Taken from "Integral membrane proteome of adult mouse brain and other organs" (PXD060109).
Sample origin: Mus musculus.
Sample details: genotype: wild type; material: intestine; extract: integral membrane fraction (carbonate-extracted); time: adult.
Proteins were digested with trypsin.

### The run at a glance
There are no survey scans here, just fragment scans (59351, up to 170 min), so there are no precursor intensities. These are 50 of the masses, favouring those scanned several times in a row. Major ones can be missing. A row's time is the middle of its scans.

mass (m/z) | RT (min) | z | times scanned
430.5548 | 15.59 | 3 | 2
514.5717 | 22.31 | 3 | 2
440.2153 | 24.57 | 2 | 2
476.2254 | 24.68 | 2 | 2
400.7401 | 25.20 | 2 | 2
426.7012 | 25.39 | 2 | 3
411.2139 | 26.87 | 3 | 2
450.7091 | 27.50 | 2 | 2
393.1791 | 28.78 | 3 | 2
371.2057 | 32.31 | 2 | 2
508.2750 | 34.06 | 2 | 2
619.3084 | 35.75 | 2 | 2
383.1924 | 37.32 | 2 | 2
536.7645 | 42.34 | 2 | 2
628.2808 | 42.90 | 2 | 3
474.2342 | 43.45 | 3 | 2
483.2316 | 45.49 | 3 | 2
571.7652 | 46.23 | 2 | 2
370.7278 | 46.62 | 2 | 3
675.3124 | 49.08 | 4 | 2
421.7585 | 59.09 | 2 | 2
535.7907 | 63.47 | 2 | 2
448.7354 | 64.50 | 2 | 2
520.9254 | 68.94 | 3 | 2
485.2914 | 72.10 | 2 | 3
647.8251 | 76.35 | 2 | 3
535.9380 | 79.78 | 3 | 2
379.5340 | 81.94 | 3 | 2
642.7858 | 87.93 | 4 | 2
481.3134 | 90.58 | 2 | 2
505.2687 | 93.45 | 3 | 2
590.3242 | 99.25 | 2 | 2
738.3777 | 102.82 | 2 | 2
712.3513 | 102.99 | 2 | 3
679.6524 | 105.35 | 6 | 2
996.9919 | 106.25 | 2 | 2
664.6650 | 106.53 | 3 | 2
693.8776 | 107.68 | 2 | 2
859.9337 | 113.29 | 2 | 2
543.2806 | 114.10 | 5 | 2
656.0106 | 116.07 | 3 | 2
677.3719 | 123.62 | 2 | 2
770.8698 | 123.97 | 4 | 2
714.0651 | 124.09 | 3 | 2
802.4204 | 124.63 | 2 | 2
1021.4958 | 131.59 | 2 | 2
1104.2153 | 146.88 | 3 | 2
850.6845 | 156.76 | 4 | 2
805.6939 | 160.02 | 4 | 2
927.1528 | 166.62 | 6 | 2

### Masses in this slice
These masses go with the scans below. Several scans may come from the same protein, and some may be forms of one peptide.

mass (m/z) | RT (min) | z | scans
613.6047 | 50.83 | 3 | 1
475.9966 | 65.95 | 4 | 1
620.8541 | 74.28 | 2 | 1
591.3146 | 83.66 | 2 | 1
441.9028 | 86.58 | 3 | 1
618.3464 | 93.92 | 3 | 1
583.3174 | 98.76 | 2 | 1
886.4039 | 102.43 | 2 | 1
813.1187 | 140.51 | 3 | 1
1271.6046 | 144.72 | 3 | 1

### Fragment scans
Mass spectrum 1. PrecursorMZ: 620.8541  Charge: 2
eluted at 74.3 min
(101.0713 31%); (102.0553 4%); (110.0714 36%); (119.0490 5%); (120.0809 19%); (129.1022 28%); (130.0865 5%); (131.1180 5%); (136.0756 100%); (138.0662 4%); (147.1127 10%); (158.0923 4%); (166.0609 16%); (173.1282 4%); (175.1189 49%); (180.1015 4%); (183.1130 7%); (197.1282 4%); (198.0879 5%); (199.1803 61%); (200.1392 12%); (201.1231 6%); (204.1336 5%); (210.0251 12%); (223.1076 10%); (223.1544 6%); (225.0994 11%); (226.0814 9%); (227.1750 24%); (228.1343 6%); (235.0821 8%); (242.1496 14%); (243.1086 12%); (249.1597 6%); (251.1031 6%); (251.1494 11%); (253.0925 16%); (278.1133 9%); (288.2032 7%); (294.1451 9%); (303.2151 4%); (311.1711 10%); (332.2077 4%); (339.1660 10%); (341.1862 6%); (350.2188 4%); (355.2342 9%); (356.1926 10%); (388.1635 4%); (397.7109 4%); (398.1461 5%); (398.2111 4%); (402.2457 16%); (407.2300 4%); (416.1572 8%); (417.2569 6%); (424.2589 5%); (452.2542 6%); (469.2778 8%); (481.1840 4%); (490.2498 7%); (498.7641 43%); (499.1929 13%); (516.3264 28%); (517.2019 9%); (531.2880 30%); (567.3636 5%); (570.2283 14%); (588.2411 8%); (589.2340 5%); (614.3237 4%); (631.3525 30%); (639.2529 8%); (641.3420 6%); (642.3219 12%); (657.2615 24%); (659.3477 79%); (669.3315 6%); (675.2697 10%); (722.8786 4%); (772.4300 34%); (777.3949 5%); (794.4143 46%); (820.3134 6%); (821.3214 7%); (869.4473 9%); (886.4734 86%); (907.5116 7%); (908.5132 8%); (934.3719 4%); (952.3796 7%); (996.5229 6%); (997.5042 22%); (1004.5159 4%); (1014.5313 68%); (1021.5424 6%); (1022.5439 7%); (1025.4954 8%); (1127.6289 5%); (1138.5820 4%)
Peptide call: LLQNIQENIR 0.99
Source protein: Immunity-related GTPase family M protein 1 (Irgm1, Q60766)
Fragment annotation:
- y7, 886.4734
- y5, 659.3477
- y8, 1014.5313
- a2, 199.1803
- y1, 175.1189
- y8-H2O++, 498.7641
- y6, 772.4300
- imm(Q), 101.0713
- y4, 531.2880
- b2, 227.1750
- y8-NH3, 997.5042
- y3, 402.2457
- internal LQ, 242.1496
- internal QN, 243.1086
- y5-NH3, 642.3219
- internal NI-CO, 200.1392
- internal LQN, 356.1926
- y7-NH3, 869.4473
- b3, 355.2342
- b4, 469.2778
- y2, 288.2032
- y5-H2O, 641.3420
- b4-NH3, 452.2542
- y8-H2O, 996.5229
- internal NI, 228.1343
- y1-NH3, 158.0923
- imm(E), 102.0553

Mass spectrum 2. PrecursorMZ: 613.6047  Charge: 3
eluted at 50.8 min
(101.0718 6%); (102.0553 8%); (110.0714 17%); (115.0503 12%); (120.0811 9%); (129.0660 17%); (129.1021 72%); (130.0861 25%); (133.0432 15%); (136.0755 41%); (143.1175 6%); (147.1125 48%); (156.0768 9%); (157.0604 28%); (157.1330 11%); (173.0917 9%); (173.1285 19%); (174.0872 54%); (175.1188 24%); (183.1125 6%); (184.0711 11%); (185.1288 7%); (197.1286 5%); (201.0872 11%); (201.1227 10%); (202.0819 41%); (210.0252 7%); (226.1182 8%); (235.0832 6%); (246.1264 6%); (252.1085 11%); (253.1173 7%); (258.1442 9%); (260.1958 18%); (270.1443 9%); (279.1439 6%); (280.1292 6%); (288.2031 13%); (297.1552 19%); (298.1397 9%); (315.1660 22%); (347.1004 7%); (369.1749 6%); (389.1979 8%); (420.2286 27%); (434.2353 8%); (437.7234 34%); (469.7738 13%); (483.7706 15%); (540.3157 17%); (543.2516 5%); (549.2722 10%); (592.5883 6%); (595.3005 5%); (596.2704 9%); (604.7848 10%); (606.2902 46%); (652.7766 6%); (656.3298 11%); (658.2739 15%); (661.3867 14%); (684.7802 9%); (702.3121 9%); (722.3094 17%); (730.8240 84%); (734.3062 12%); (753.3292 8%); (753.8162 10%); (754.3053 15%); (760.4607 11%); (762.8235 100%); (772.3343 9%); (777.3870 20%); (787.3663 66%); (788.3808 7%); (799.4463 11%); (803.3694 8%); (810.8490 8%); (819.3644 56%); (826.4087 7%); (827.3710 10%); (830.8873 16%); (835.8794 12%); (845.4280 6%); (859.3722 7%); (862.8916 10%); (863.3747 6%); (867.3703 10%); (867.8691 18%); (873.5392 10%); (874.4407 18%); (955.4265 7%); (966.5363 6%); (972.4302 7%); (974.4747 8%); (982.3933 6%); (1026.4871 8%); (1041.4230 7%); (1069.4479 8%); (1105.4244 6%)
Peptide call: NSLGVRDDDNM[Oxidation]GEC[Carbamidomethyl]LK 0.99
Source protein: Immunity-related GTPase family M protein 1 (Irgm1, Q60766)
Fragment annotation:
- y13++, 762.8235
- y13-CH4SO++, 730.8240
- y1-H2O, 129.1021
- y14-CH4SO++, 787.3663
- y14++, 819.3644
- a2, 174.0872
- y1, 147.1125
- y5, 606.2902
- b2, 202.0819
- y3, 420.2286
- y1-NH3, 130.0861
- b3, 315.1660
- b3-H2O, 297.1552
- y2, 260.1958
- y15-CH4SO++, 830.8873
- imm(C(cam)), 133.0432
- y13-NH3++, 754.3053
- y12++, 734.3062
- b2-H2O, 184.0711
- y7, 867.3703
- y15++, 862.8916
- y13-H2O++, 753.8162
- y4, 549.2722
- y11++, 684.7802
- internal SLG, 258.1442
- y12-CH4SO++, 702.3121
- b3-NH3, 298.1397
- y6, 753.3292
- imm(E), 102.0553
- y14-NH3++, 810.8490
- b10-NH3, 1069.4479
- y7-CH4SO, 803.3694
- b9, 972.4302
- internal GEC[Carbamidomethyl], 347.1004
- y11-CH4SO++, 652.7766
- y8, 982.3933

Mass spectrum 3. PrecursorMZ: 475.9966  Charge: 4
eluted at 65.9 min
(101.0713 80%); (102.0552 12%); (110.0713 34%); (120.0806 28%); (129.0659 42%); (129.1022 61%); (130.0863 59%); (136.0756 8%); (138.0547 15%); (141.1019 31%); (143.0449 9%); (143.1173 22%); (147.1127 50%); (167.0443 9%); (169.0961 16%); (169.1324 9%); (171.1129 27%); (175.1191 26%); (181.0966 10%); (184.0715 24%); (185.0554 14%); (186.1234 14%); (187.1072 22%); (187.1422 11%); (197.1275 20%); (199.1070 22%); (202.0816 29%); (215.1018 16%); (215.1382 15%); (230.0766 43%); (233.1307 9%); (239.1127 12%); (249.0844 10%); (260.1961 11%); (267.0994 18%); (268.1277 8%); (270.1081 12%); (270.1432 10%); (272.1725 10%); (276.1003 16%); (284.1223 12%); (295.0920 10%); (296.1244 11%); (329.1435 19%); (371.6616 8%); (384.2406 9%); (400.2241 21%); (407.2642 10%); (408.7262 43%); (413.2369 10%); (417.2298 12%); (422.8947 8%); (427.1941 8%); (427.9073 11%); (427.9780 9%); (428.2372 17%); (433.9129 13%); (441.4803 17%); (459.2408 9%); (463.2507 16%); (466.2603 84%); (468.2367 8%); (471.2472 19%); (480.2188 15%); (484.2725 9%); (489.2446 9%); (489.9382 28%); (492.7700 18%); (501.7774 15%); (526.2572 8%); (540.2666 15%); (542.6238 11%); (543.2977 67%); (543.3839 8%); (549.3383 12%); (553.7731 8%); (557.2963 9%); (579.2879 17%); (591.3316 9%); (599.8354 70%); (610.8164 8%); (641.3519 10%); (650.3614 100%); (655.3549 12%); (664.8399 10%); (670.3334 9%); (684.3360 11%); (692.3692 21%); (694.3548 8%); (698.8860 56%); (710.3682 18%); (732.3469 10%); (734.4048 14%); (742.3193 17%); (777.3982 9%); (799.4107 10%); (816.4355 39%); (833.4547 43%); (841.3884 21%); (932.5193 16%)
Peptide call: no reliable match

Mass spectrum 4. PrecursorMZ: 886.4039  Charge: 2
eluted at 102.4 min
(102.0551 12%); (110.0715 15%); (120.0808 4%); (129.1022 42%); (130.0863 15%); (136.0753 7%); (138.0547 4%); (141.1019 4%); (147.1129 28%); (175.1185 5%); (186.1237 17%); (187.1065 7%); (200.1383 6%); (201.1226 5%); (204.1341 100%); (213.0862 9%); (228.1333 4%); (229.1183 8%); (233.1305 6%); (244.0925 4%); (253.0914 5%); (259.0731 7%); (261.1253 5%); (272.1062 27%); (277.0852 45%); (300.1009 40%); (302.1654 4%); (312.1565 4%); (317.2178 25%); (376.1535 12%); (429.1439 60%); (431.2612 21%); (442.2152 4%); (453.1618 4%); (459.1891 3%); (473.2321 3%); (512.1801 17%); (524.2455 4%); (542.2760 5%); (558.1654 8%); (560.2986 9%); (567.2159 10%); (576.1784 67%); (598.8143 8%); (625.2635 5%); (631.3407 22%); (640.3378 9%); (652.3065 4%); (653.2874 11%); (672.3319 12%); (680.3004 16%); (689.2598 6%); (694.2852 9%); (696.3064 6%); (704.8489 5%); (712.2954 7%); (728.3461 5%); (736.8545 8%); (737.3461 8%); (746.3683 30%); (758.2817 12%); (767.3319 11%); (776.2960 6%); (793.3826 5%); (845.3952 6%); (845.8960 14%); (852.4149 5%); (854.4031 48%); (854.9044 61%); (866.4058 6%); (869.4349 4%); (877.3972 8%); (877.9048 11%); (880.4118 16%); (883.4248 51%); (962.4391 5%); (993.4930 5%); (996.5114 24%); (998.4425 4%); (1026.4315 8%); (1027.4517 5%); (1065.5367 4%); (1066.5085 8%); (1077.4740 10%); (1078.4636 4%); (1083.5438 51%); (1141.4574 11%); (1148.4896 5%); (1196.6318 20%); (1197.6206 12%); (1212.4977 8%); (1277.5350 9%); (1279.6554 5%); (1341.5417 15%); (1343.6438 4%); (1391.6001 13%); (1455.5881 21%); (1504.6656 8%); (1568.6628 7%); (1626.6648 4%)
Peptide call: unidentified

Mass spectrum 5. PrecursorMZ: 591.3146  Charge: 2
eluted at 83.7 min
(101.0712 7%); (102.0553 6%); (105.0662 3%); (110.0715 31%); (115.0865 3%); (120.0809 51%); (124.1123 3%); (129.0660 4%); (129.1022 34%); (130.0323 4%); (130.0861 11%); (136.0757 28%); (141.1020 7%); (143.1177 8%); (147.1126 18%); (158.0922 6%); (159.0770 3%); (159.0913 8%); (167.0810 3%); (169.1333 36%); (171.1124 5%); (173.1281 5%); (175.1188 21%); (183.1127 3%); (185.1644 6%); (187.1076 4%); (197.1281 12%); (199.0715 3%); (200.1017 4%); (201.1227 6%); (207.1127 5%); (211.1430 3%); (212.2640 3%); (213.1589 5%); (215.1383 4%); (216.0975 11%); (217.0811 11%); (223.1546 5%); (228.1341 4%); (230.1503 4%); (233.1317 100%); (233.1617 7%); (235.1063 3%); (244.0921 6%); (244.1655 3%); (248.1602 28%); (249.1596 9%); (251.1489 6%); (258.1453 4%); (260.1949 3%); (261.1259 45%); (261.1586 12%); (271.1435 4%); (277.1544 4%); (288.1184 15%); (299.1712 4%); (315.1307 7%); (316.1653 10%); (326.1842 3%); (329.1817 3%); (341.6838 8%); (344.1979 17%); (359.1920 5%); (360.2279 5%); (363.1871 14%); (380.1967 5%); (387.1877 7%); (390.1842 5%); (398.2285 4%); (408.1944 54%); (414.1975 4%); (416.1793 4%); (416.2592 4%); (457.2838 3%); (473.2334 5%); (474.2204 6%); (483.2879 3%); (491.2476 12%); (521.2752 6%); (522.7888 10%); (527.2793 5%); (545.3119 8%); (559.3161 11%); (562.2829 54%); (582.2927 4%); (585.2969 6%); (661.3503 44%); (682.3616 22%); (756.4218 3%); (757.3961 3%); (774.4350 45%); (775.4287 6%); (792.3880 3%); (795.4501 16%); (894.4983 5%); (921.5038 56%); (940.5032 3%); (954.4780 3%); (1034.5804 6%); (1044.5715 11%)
Peptide call: M[Oxidation]LFLVAQDTK 0.99
Source protein: Immunity-related GTPase family M protein 1 (Irgm1, Q60766)
Fragment annotation:
- a2, 233.1317
- y8, 921.5038
- y5, 562.2829
- b3, 408.1944
- imm(F), 120.0809
- y7, 774.4350
- b2, 261.1259
- y6, 661.3503
- y1-H2O, 129.1022
- y2, 248.1602
- y1, 147.1126
- b3-CH4SO, 344.1979
- y3, 363.1871
- y4, 491.2476
- internal LF, 261.1586
- b2-CH4SO, 197.1281
- internal DT, 217.0811
- precursor-CH4SO++, 559.3161
- internal QD-CO, 216.0975
- y1-NH3, 130.0861
- internal VA-CO, 143.1177
- imm(Q), 101.0712
- internal AQD, 315.1307
- b4, 521.2752
- internal LV-CO, 185.1644
- y4-NH3, 474.2204
- y9, 1034.5804
- internal QD, 244.0921
- y4-H2O, 473.2334
- internal FLV, 360.2279
- internal LV, 213.1589
- internal VA, 171.1124
- a3, 380.1967
- b3-H2O, 390.1842
- internal VAQD, 414.1975
- internal AQDT, 416.1793
- y2-H2O, 230.1503
- internal VAQ, 299.1712
- internal AQ, 200.1017
- y7-H2O, 756.4218
- b4-CH4SO, 457.2838
- internal DT-H2O, 199.0715

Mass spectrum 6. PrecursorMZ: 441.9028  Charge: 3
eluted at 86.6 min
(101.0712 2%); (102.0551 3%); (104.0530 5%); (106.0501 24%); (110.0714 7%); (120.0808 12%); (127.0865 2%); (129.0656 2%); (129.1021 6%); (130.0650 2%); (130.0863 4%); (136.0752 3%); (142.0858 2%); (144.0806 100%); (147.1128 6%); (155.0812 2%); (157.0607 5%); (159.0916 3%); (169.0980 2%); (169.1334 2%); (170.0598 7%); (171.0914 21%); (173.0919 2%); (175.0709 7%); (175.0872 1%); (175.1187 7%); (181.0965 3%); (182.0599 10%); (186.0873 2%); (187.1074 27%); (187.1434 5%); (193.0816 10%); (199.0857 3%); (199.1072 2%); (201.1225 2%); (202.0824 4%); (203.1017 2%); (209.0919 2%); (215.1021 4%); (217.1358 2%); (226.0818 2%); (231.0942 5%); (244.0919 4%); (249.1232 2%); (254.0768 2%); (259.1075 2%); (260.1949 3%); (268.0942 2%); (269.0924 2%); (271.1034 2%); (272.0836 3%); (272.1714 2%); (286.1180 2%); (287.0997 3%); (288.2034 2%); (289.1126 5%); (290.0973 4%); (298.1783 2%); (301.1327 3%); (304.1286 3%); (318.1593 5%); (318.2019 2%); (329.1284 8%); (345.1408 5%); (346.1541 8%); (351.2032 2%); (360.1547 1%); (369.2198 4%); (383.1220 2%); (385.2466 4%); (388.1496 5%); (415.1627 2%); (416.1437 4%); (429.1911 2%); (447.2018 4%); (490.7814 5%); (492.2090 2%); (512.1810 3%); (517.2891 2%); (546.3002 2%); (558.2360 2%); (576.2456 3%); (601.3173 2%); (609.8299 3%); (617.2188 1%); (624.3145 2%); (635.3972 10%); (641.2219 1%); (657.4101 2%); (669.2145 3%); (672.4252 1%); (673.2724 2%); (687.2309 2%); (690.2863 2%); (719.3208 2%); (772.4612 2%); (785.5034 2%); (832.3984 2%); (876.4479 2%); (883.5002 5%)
Peptide call: DVEPPEHFILK 0.99
Source protein: Arginase-2, mitochondrial (Arg2, O08691)
Fragment annotation:
- a2, 187.1074
- imm(F), 120.0808
- imm(H), 110.0714
- y1-H2O, 129.1021
- y1, 147.1128
- y8++, 490.7814
- y3++, 187.1434
- y7, 883.5002
- b2, 215.1021
- y1-NH3, 130.0863
- y2, 260.1949
- imm(E), 102.0551
- y9-H2O++, 546.3002
- y5, 657.4101

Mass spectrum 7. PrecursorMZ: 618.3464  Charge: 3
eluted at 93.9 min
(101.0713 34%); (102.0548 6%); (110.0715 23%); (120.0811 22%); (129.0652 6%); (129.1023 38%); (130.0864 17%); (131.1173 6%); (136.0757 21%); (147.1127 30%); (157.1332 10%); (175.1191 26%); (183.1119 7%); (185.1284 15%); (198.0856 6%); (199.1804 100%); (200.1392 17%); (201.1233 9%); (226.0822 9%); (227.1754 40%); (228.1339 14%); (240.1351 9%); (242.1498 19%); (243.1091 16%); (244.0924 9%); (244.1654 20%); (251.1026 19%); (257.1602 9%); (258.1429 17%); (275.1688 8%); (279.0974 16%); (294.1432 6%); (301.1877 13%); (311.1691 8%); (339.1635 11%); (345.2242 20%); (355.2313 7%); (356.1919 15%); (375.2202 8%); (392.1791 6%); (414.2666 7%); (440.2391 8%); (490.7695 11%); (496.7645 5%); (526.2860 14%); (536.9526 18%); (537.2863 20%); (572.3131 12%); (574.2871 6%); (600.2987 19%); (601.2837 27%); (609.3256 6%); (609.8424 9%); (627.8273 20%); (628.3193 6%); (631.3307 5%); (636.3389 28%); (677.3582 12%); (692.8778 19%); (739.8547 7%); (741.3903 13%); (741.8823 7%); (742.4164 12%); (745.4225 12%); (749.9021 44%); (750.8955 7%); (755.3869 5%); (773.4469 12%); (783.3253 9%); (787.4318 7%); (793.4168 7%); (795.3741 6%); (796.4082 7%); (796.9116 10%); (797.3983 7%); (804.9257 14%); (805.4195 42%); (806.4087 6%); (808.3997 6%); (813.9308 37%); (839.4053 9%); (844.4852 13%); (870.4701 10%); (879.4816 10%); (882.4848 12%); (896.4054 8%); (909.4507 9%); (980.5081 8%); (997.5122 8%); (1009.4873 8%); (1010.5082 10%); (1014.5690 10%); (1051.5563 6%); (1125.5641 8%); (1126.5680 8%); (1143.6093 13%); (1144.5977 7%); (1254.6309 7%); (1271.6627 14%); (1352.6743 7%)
Against scan 1, the neutral mass is about 612.32 Da heavier. Shared peaks include scan 1's b2 and b3. Moved by the same mass: scan 1's y1 to 787.4318 (y6 here), y3 to 1014.5690 (y8 here), y4 to 1143.6093 (y9 here), y5 to 1271.6627 (y10 here).
Peptide call: LLQNIQENIRENLQK 0.99
Source protein: Immunity-related GTPase family M protein 1 (Irgm1, Q60766)
Fragment annotation:
- a2, 199.1804
- y12++, 749.9021
- y13-NH3++, 805.4195
- b2, 227.1754
- y1-H2O, 129.1023
- y13++, 813.9308
- imm(Q), 101.0713
- y1, 147.1127
- y10++, 636.3389
- y10-NH3++, 627.8273
- y11++, 692.8778
- y2-NH3, 258.1429
- y1-NH3, 130.0864
- internal LQN, 356.1919
- y13-H2O++, 804.9257
- y10, 1271.6627
- y12-NH3++, 741.3903
- y9, 1143.6093
- y9++, 572.3131
- y8, 1014.5690
- y14++, 870.4701
- y2-H2O, 257.1602
- y2, 275.1688
- y9-NH3, 1126.5680
- y10-NH3, 1254.6309
- b3, 355.2313
- y6, 787.4318
- imm(E), 102.0548
- y5, 631.3307

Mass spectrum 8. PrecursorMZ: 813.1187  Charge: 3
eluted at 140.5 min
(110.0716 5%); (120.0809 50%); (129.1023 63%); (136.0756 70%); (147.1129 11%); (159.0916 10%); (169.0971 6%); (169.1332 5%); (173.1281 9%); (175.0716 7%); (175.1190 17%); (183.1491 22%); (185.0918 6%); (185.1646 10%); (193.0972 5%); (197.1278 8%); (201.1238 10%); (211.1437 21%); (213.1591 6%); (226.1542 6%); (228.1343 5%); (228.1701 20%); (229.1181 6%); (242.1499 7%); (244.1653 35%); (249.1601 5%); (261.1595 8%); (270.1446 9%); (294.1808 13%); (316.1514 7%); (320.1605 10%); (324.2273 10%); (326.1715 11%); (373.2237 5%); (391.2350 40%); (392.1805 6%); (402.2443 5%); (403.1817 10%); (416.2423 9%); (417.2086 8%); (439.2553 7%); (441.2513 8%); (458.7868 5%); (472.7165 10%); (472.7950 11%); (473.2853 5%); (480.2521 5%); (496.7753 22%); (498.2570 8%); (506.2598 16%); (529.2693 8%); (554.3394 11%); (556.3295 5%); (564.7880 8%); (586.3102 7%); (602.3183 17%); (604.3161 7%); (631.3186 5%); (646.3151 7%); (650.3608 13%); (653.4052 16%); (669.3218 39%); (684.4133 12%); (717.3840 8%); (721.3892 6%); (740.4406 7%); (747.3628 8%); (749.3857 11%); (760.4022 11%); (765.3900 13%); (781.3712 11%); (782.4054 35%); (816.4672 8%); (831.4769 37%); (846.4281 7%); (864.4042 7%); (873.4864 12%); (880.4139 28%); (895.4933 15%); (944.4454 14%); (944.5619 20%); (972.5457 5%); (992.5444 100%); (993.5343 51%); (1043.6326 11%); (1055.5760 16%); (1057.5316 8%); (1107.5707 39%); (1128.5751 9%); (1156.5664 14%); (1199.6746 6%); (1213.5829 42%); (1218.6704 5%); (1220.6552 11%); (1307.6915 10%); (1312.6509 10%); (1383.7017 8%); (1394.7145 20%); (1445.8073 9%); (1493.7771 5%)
Peptide call: VKYPPVFLVSSLDPLLYDFPK 0.99
Source protein: Immunity-related GTPase family M protein 1 (Irgm1, Q60766)
Fragment annotation:
- y8, 992.5444
- imm(Y), 136.0756
- y1-H2O, 129.1023
- imm(F), 120.0809
- b3, 391.2350
- y9, 1107.5707
- y5, 669.3218
- b7, 831.4769
- y6, 782.4054
- y2, 244.1653
- y8++, 496.7753
- b2-NH3, 211.1437
- y12, 1394.7145
- b2, 228.1701
- b8, 944.5619
- y10-NH3++, 602.3183
- y4, 506.2598
- internal PPVFLV, 653.4052
- y7, 895.4933
- y6-NH3, 765.3900
- internal PPV, 294.1808
- b6, 684.4133
- y10, 1220.6552
- internal PLLYDF, 749.3857
- y1, 147.1129
- b9, 1043.6326
- internal LDP, 326.1715
- internal SSLD, 403.1817
- internal PLL, 324.2273
- internal SL, 201.1238
- internal LV-CO, 185.1646
- y11, 1307.6915
- b13, 1445.8073
- internal SL-CO, 173.1281
- b7++, 416.2423
- internal PV, 197.1278
- internal FL, 261.1595
- internal PPVF, 441.2513
- internal SLD, 316.1514
- internal SS, 175.0716
- internal LDPL, 439.2553
- b11-H2O, 1199.6746
- internal LV, 213.1591
- y2-H2O, 226.1542
- internal LYD, 392.1805
- internal LD, 229.1181
- internal PV-CO, 169.1332
- b3-H2O, 373.2237
- y13, 1493.7771

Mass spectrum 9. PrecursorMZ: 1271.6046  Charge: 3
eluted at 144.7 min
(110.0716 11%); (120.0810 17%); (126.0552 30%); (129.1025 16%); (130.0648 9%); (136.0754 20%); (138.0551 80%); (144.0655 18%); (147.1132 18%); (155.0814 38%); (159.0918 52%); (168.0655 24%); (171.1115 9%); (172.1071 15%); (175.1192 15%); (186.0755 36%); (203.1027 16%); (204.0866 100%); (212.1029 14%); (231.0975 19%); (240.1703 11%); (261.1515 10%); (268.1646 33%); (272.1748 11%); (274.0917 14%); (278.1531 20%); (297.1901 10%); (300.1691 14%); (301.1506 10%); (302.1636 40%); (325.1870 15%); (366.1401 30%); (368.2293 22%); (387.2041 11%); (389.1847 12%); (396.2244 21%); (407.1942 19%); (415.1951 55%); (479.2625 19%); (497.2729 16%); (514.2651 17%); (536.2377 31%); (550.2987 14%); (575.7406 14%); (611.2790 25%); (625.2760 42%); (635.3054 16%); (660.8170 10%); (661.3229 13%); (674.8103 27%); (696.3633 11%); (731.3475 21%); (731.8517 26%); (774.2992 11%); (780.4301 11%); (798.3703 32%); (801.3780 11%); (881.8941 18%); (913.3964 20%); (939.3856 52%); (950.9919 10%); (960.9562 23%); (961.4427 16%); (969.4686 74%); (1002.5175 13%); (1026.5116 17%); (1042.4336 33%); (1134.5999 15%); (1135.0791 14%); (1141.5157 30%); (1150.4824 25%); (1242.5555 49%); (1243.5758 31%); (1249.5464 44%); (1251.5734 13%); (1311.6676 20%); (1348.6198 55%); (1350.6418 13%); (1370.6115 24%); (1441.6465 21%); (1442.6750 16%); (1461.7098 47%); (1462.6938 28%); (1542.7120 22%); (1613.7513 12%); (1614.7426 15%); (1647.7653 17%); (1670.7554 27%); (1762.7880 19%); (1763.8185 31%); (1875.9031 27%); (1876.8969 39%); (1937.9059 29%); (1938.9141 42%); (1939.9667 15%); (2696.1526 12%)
Peptide call: TEYSSSHFPNVVLWDLPGLGATAQTVEDYVEEMK 0.99
Source protein: Immunity-related GTPase family M protein 1 (Irgm1, Q60766)
Fragment annotation:
- y18++, 969.4686
- b12, 1348.6198
- internal LWD, 415.1951
- b8, 939.3856
- imm(W), 159.0918
- y10, 1242.5555
- b13, 1461.7098
- b11, 1249.5464
- b11++, 625.2760
- y18 iso1, 1938.9141
- b16 iso1, 1876.8969
- internal PG, 155.0814
- y8, 1042.4336
- internal LPG, 268.1646
- y6, 798.3703
- y4, 536.2377
- y9, 1141.5157
- y18, 1937.9059
- b16, 1875.9031
- b12++, 674.8103
- y15, 1670.7554
- b13++ iso1, 731.8517
- b10, 1150.4824
- y11, 1370.6115
- y18-NH3++, 960.9562
- y13, 1542.7120
- b13++, 731.3475
- y12, 1441.6465
- internal PGLGA, 396.2244
- y7, 913.3964
- y2, 278.1531
- imm(Y), 136.0754
- b2, 231.0975
- b15, 1762.7880
- y3, 407.1942
- b15++, 881.8941
- y1, 147.1132
- imm(F), 120.0810
- b14, 1647.7653
- internal VLWD, 514.2651
- internal PGLGAT, 497.2729
- y5, 635.3054
- y1-H2O, 129.1025
- a2, 203.1027
- internal PGLG, 325.1870
- y14 iso1, 1614.7426
- internal PN, 212.1029
- b10++, 575.7406
- internal LW, 300.1691
- y14, 1613.7513
- y3-H2O, 389.1847
- internal LW-CO, 272.1748
- b7-H2O, 774.2992
- imm(H), 110.0716
- internal TAQ, 301.1506
- internal GL, 171.1115

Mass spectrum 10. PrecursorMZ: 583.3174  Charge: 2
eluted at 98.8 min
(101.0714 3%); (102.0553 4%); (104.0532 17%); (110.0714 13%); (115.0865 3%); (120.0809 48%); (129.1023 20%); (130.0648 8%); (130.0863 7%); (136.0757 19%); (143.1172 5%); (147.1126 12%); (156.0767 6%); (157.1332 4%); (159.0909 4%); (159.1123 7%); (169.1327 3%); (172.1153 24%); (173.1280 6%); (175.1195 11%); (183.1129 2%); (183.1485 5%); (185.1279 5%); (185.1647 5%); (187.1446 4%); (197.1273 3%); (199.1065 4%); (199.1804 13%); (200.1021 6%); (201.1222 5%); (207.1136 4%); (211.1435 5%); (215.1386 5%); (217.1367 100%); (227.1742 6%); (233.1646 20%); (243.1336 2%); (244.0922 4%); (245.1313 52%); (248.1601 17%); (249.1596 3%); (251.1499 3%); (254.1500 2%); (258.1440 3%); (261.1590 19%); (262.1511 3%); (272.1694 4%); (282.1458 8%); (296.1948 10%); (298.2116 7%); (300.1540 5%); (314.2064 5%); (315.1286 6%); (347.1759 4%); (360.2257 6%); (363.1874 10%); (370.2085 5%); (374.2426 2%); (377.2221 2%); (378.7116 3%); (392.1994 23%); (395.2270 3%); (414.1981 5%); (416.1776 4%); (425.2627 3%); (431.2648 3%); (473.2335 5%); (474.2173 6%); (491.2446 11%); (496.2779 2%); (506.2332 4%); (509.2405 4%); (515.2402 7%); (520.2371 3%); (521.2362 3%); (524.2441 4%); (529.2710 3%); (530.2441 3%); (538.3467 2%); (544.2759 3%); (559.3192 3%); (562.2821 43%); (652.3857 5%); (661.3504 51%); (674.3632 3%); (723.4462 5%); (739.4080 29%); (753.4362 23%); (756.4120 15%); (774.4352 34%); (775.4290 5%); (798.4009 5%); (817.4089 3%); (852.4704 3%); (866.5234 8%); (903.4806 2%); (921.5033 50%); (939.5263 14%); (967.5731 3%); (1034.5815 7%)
Relative to scan 5, the neutral mass is about 15.99 Da lighter. Recurring here: scan 5's y2, y3, y4, y5, y6, y7, y8 and y9. Shifted by that mass: that scan's b2 to 245.1313, b3 to 392.1994.
Peptide call: MLFLVAQDTK 0.99
Source protein: Immunity-related GTPase family M protein 1 (Irgm1, Q60766)
Fragment annotation:
- a2, 217.1367
- b2, 245.1313
- y6, 661.3504
- y8, 921.5033
- imm(F), 120.0809
- y5, 562.2821
- y7, 774.4352
- b3, 392.1994
- internal LF-CO, 233.1646
- y1-H2O, 129.1023
- internal LF, 261.1590
- imm(M), 104.0532
- y2, 248.1601
- y1, 147.1126
- y4, 491.2446
- y3, 363.1874
- y1-NH3, 130.0863
- y9, 1034.5815
- y4-NH3, 474.2173
- internal AQD, 315.1286
- internal AQ, 200.1021
- internal FLV, 360.2257
- y4-H2O, 473.2335
- internal VAQD, 414.1981
- internal QD, 244.0922
- internal AQDT, 416.1776
- imm(Q), 101.0714
- y5-H2O, 544.2759
- internal FLVA, 431.2648
- y7-H2O++, 378.7116
- internal LFL, 374.2426

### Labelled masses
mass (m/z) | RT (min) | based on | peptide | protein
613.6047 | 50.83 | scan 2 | NSLGVRDDDNM[Oxidation]GEC[Carbamidomethyl]LK | Irgm1
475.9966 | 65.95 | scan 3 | unknown | -
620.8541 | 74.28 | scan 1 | LLQNIQENIR | Irgm1
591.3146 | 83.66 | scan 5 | M[Oxidation]LFLVAQDTK | Irgm1
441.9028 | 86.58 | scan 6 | DVEPPEHFILK | Arg2
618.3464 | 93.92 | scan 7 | LLQNIQENIRENLQK | Irgm1
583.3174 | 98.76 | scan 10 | MLFLVAQDTK | Irgm1
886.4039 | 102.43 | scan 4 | unknown | -
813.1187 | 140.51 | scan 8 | VKYPPVFLVSSLDPLLYDFPK | Irgm1
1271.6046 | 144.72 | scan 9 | TEYSSSHFPNVVLWDLPGLGATAQTVEDYVEEMK | Irgm1

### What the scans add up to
- Scans 1, 2, 5, 7, 8, 9 and 10: 6 peptides of Immunity-related GTPase family M protein 1 (Irgm1, Q60766). These scans cover residues 119-152, 206-220, 223-243, 290-305 and 384-393 of its 409 residues.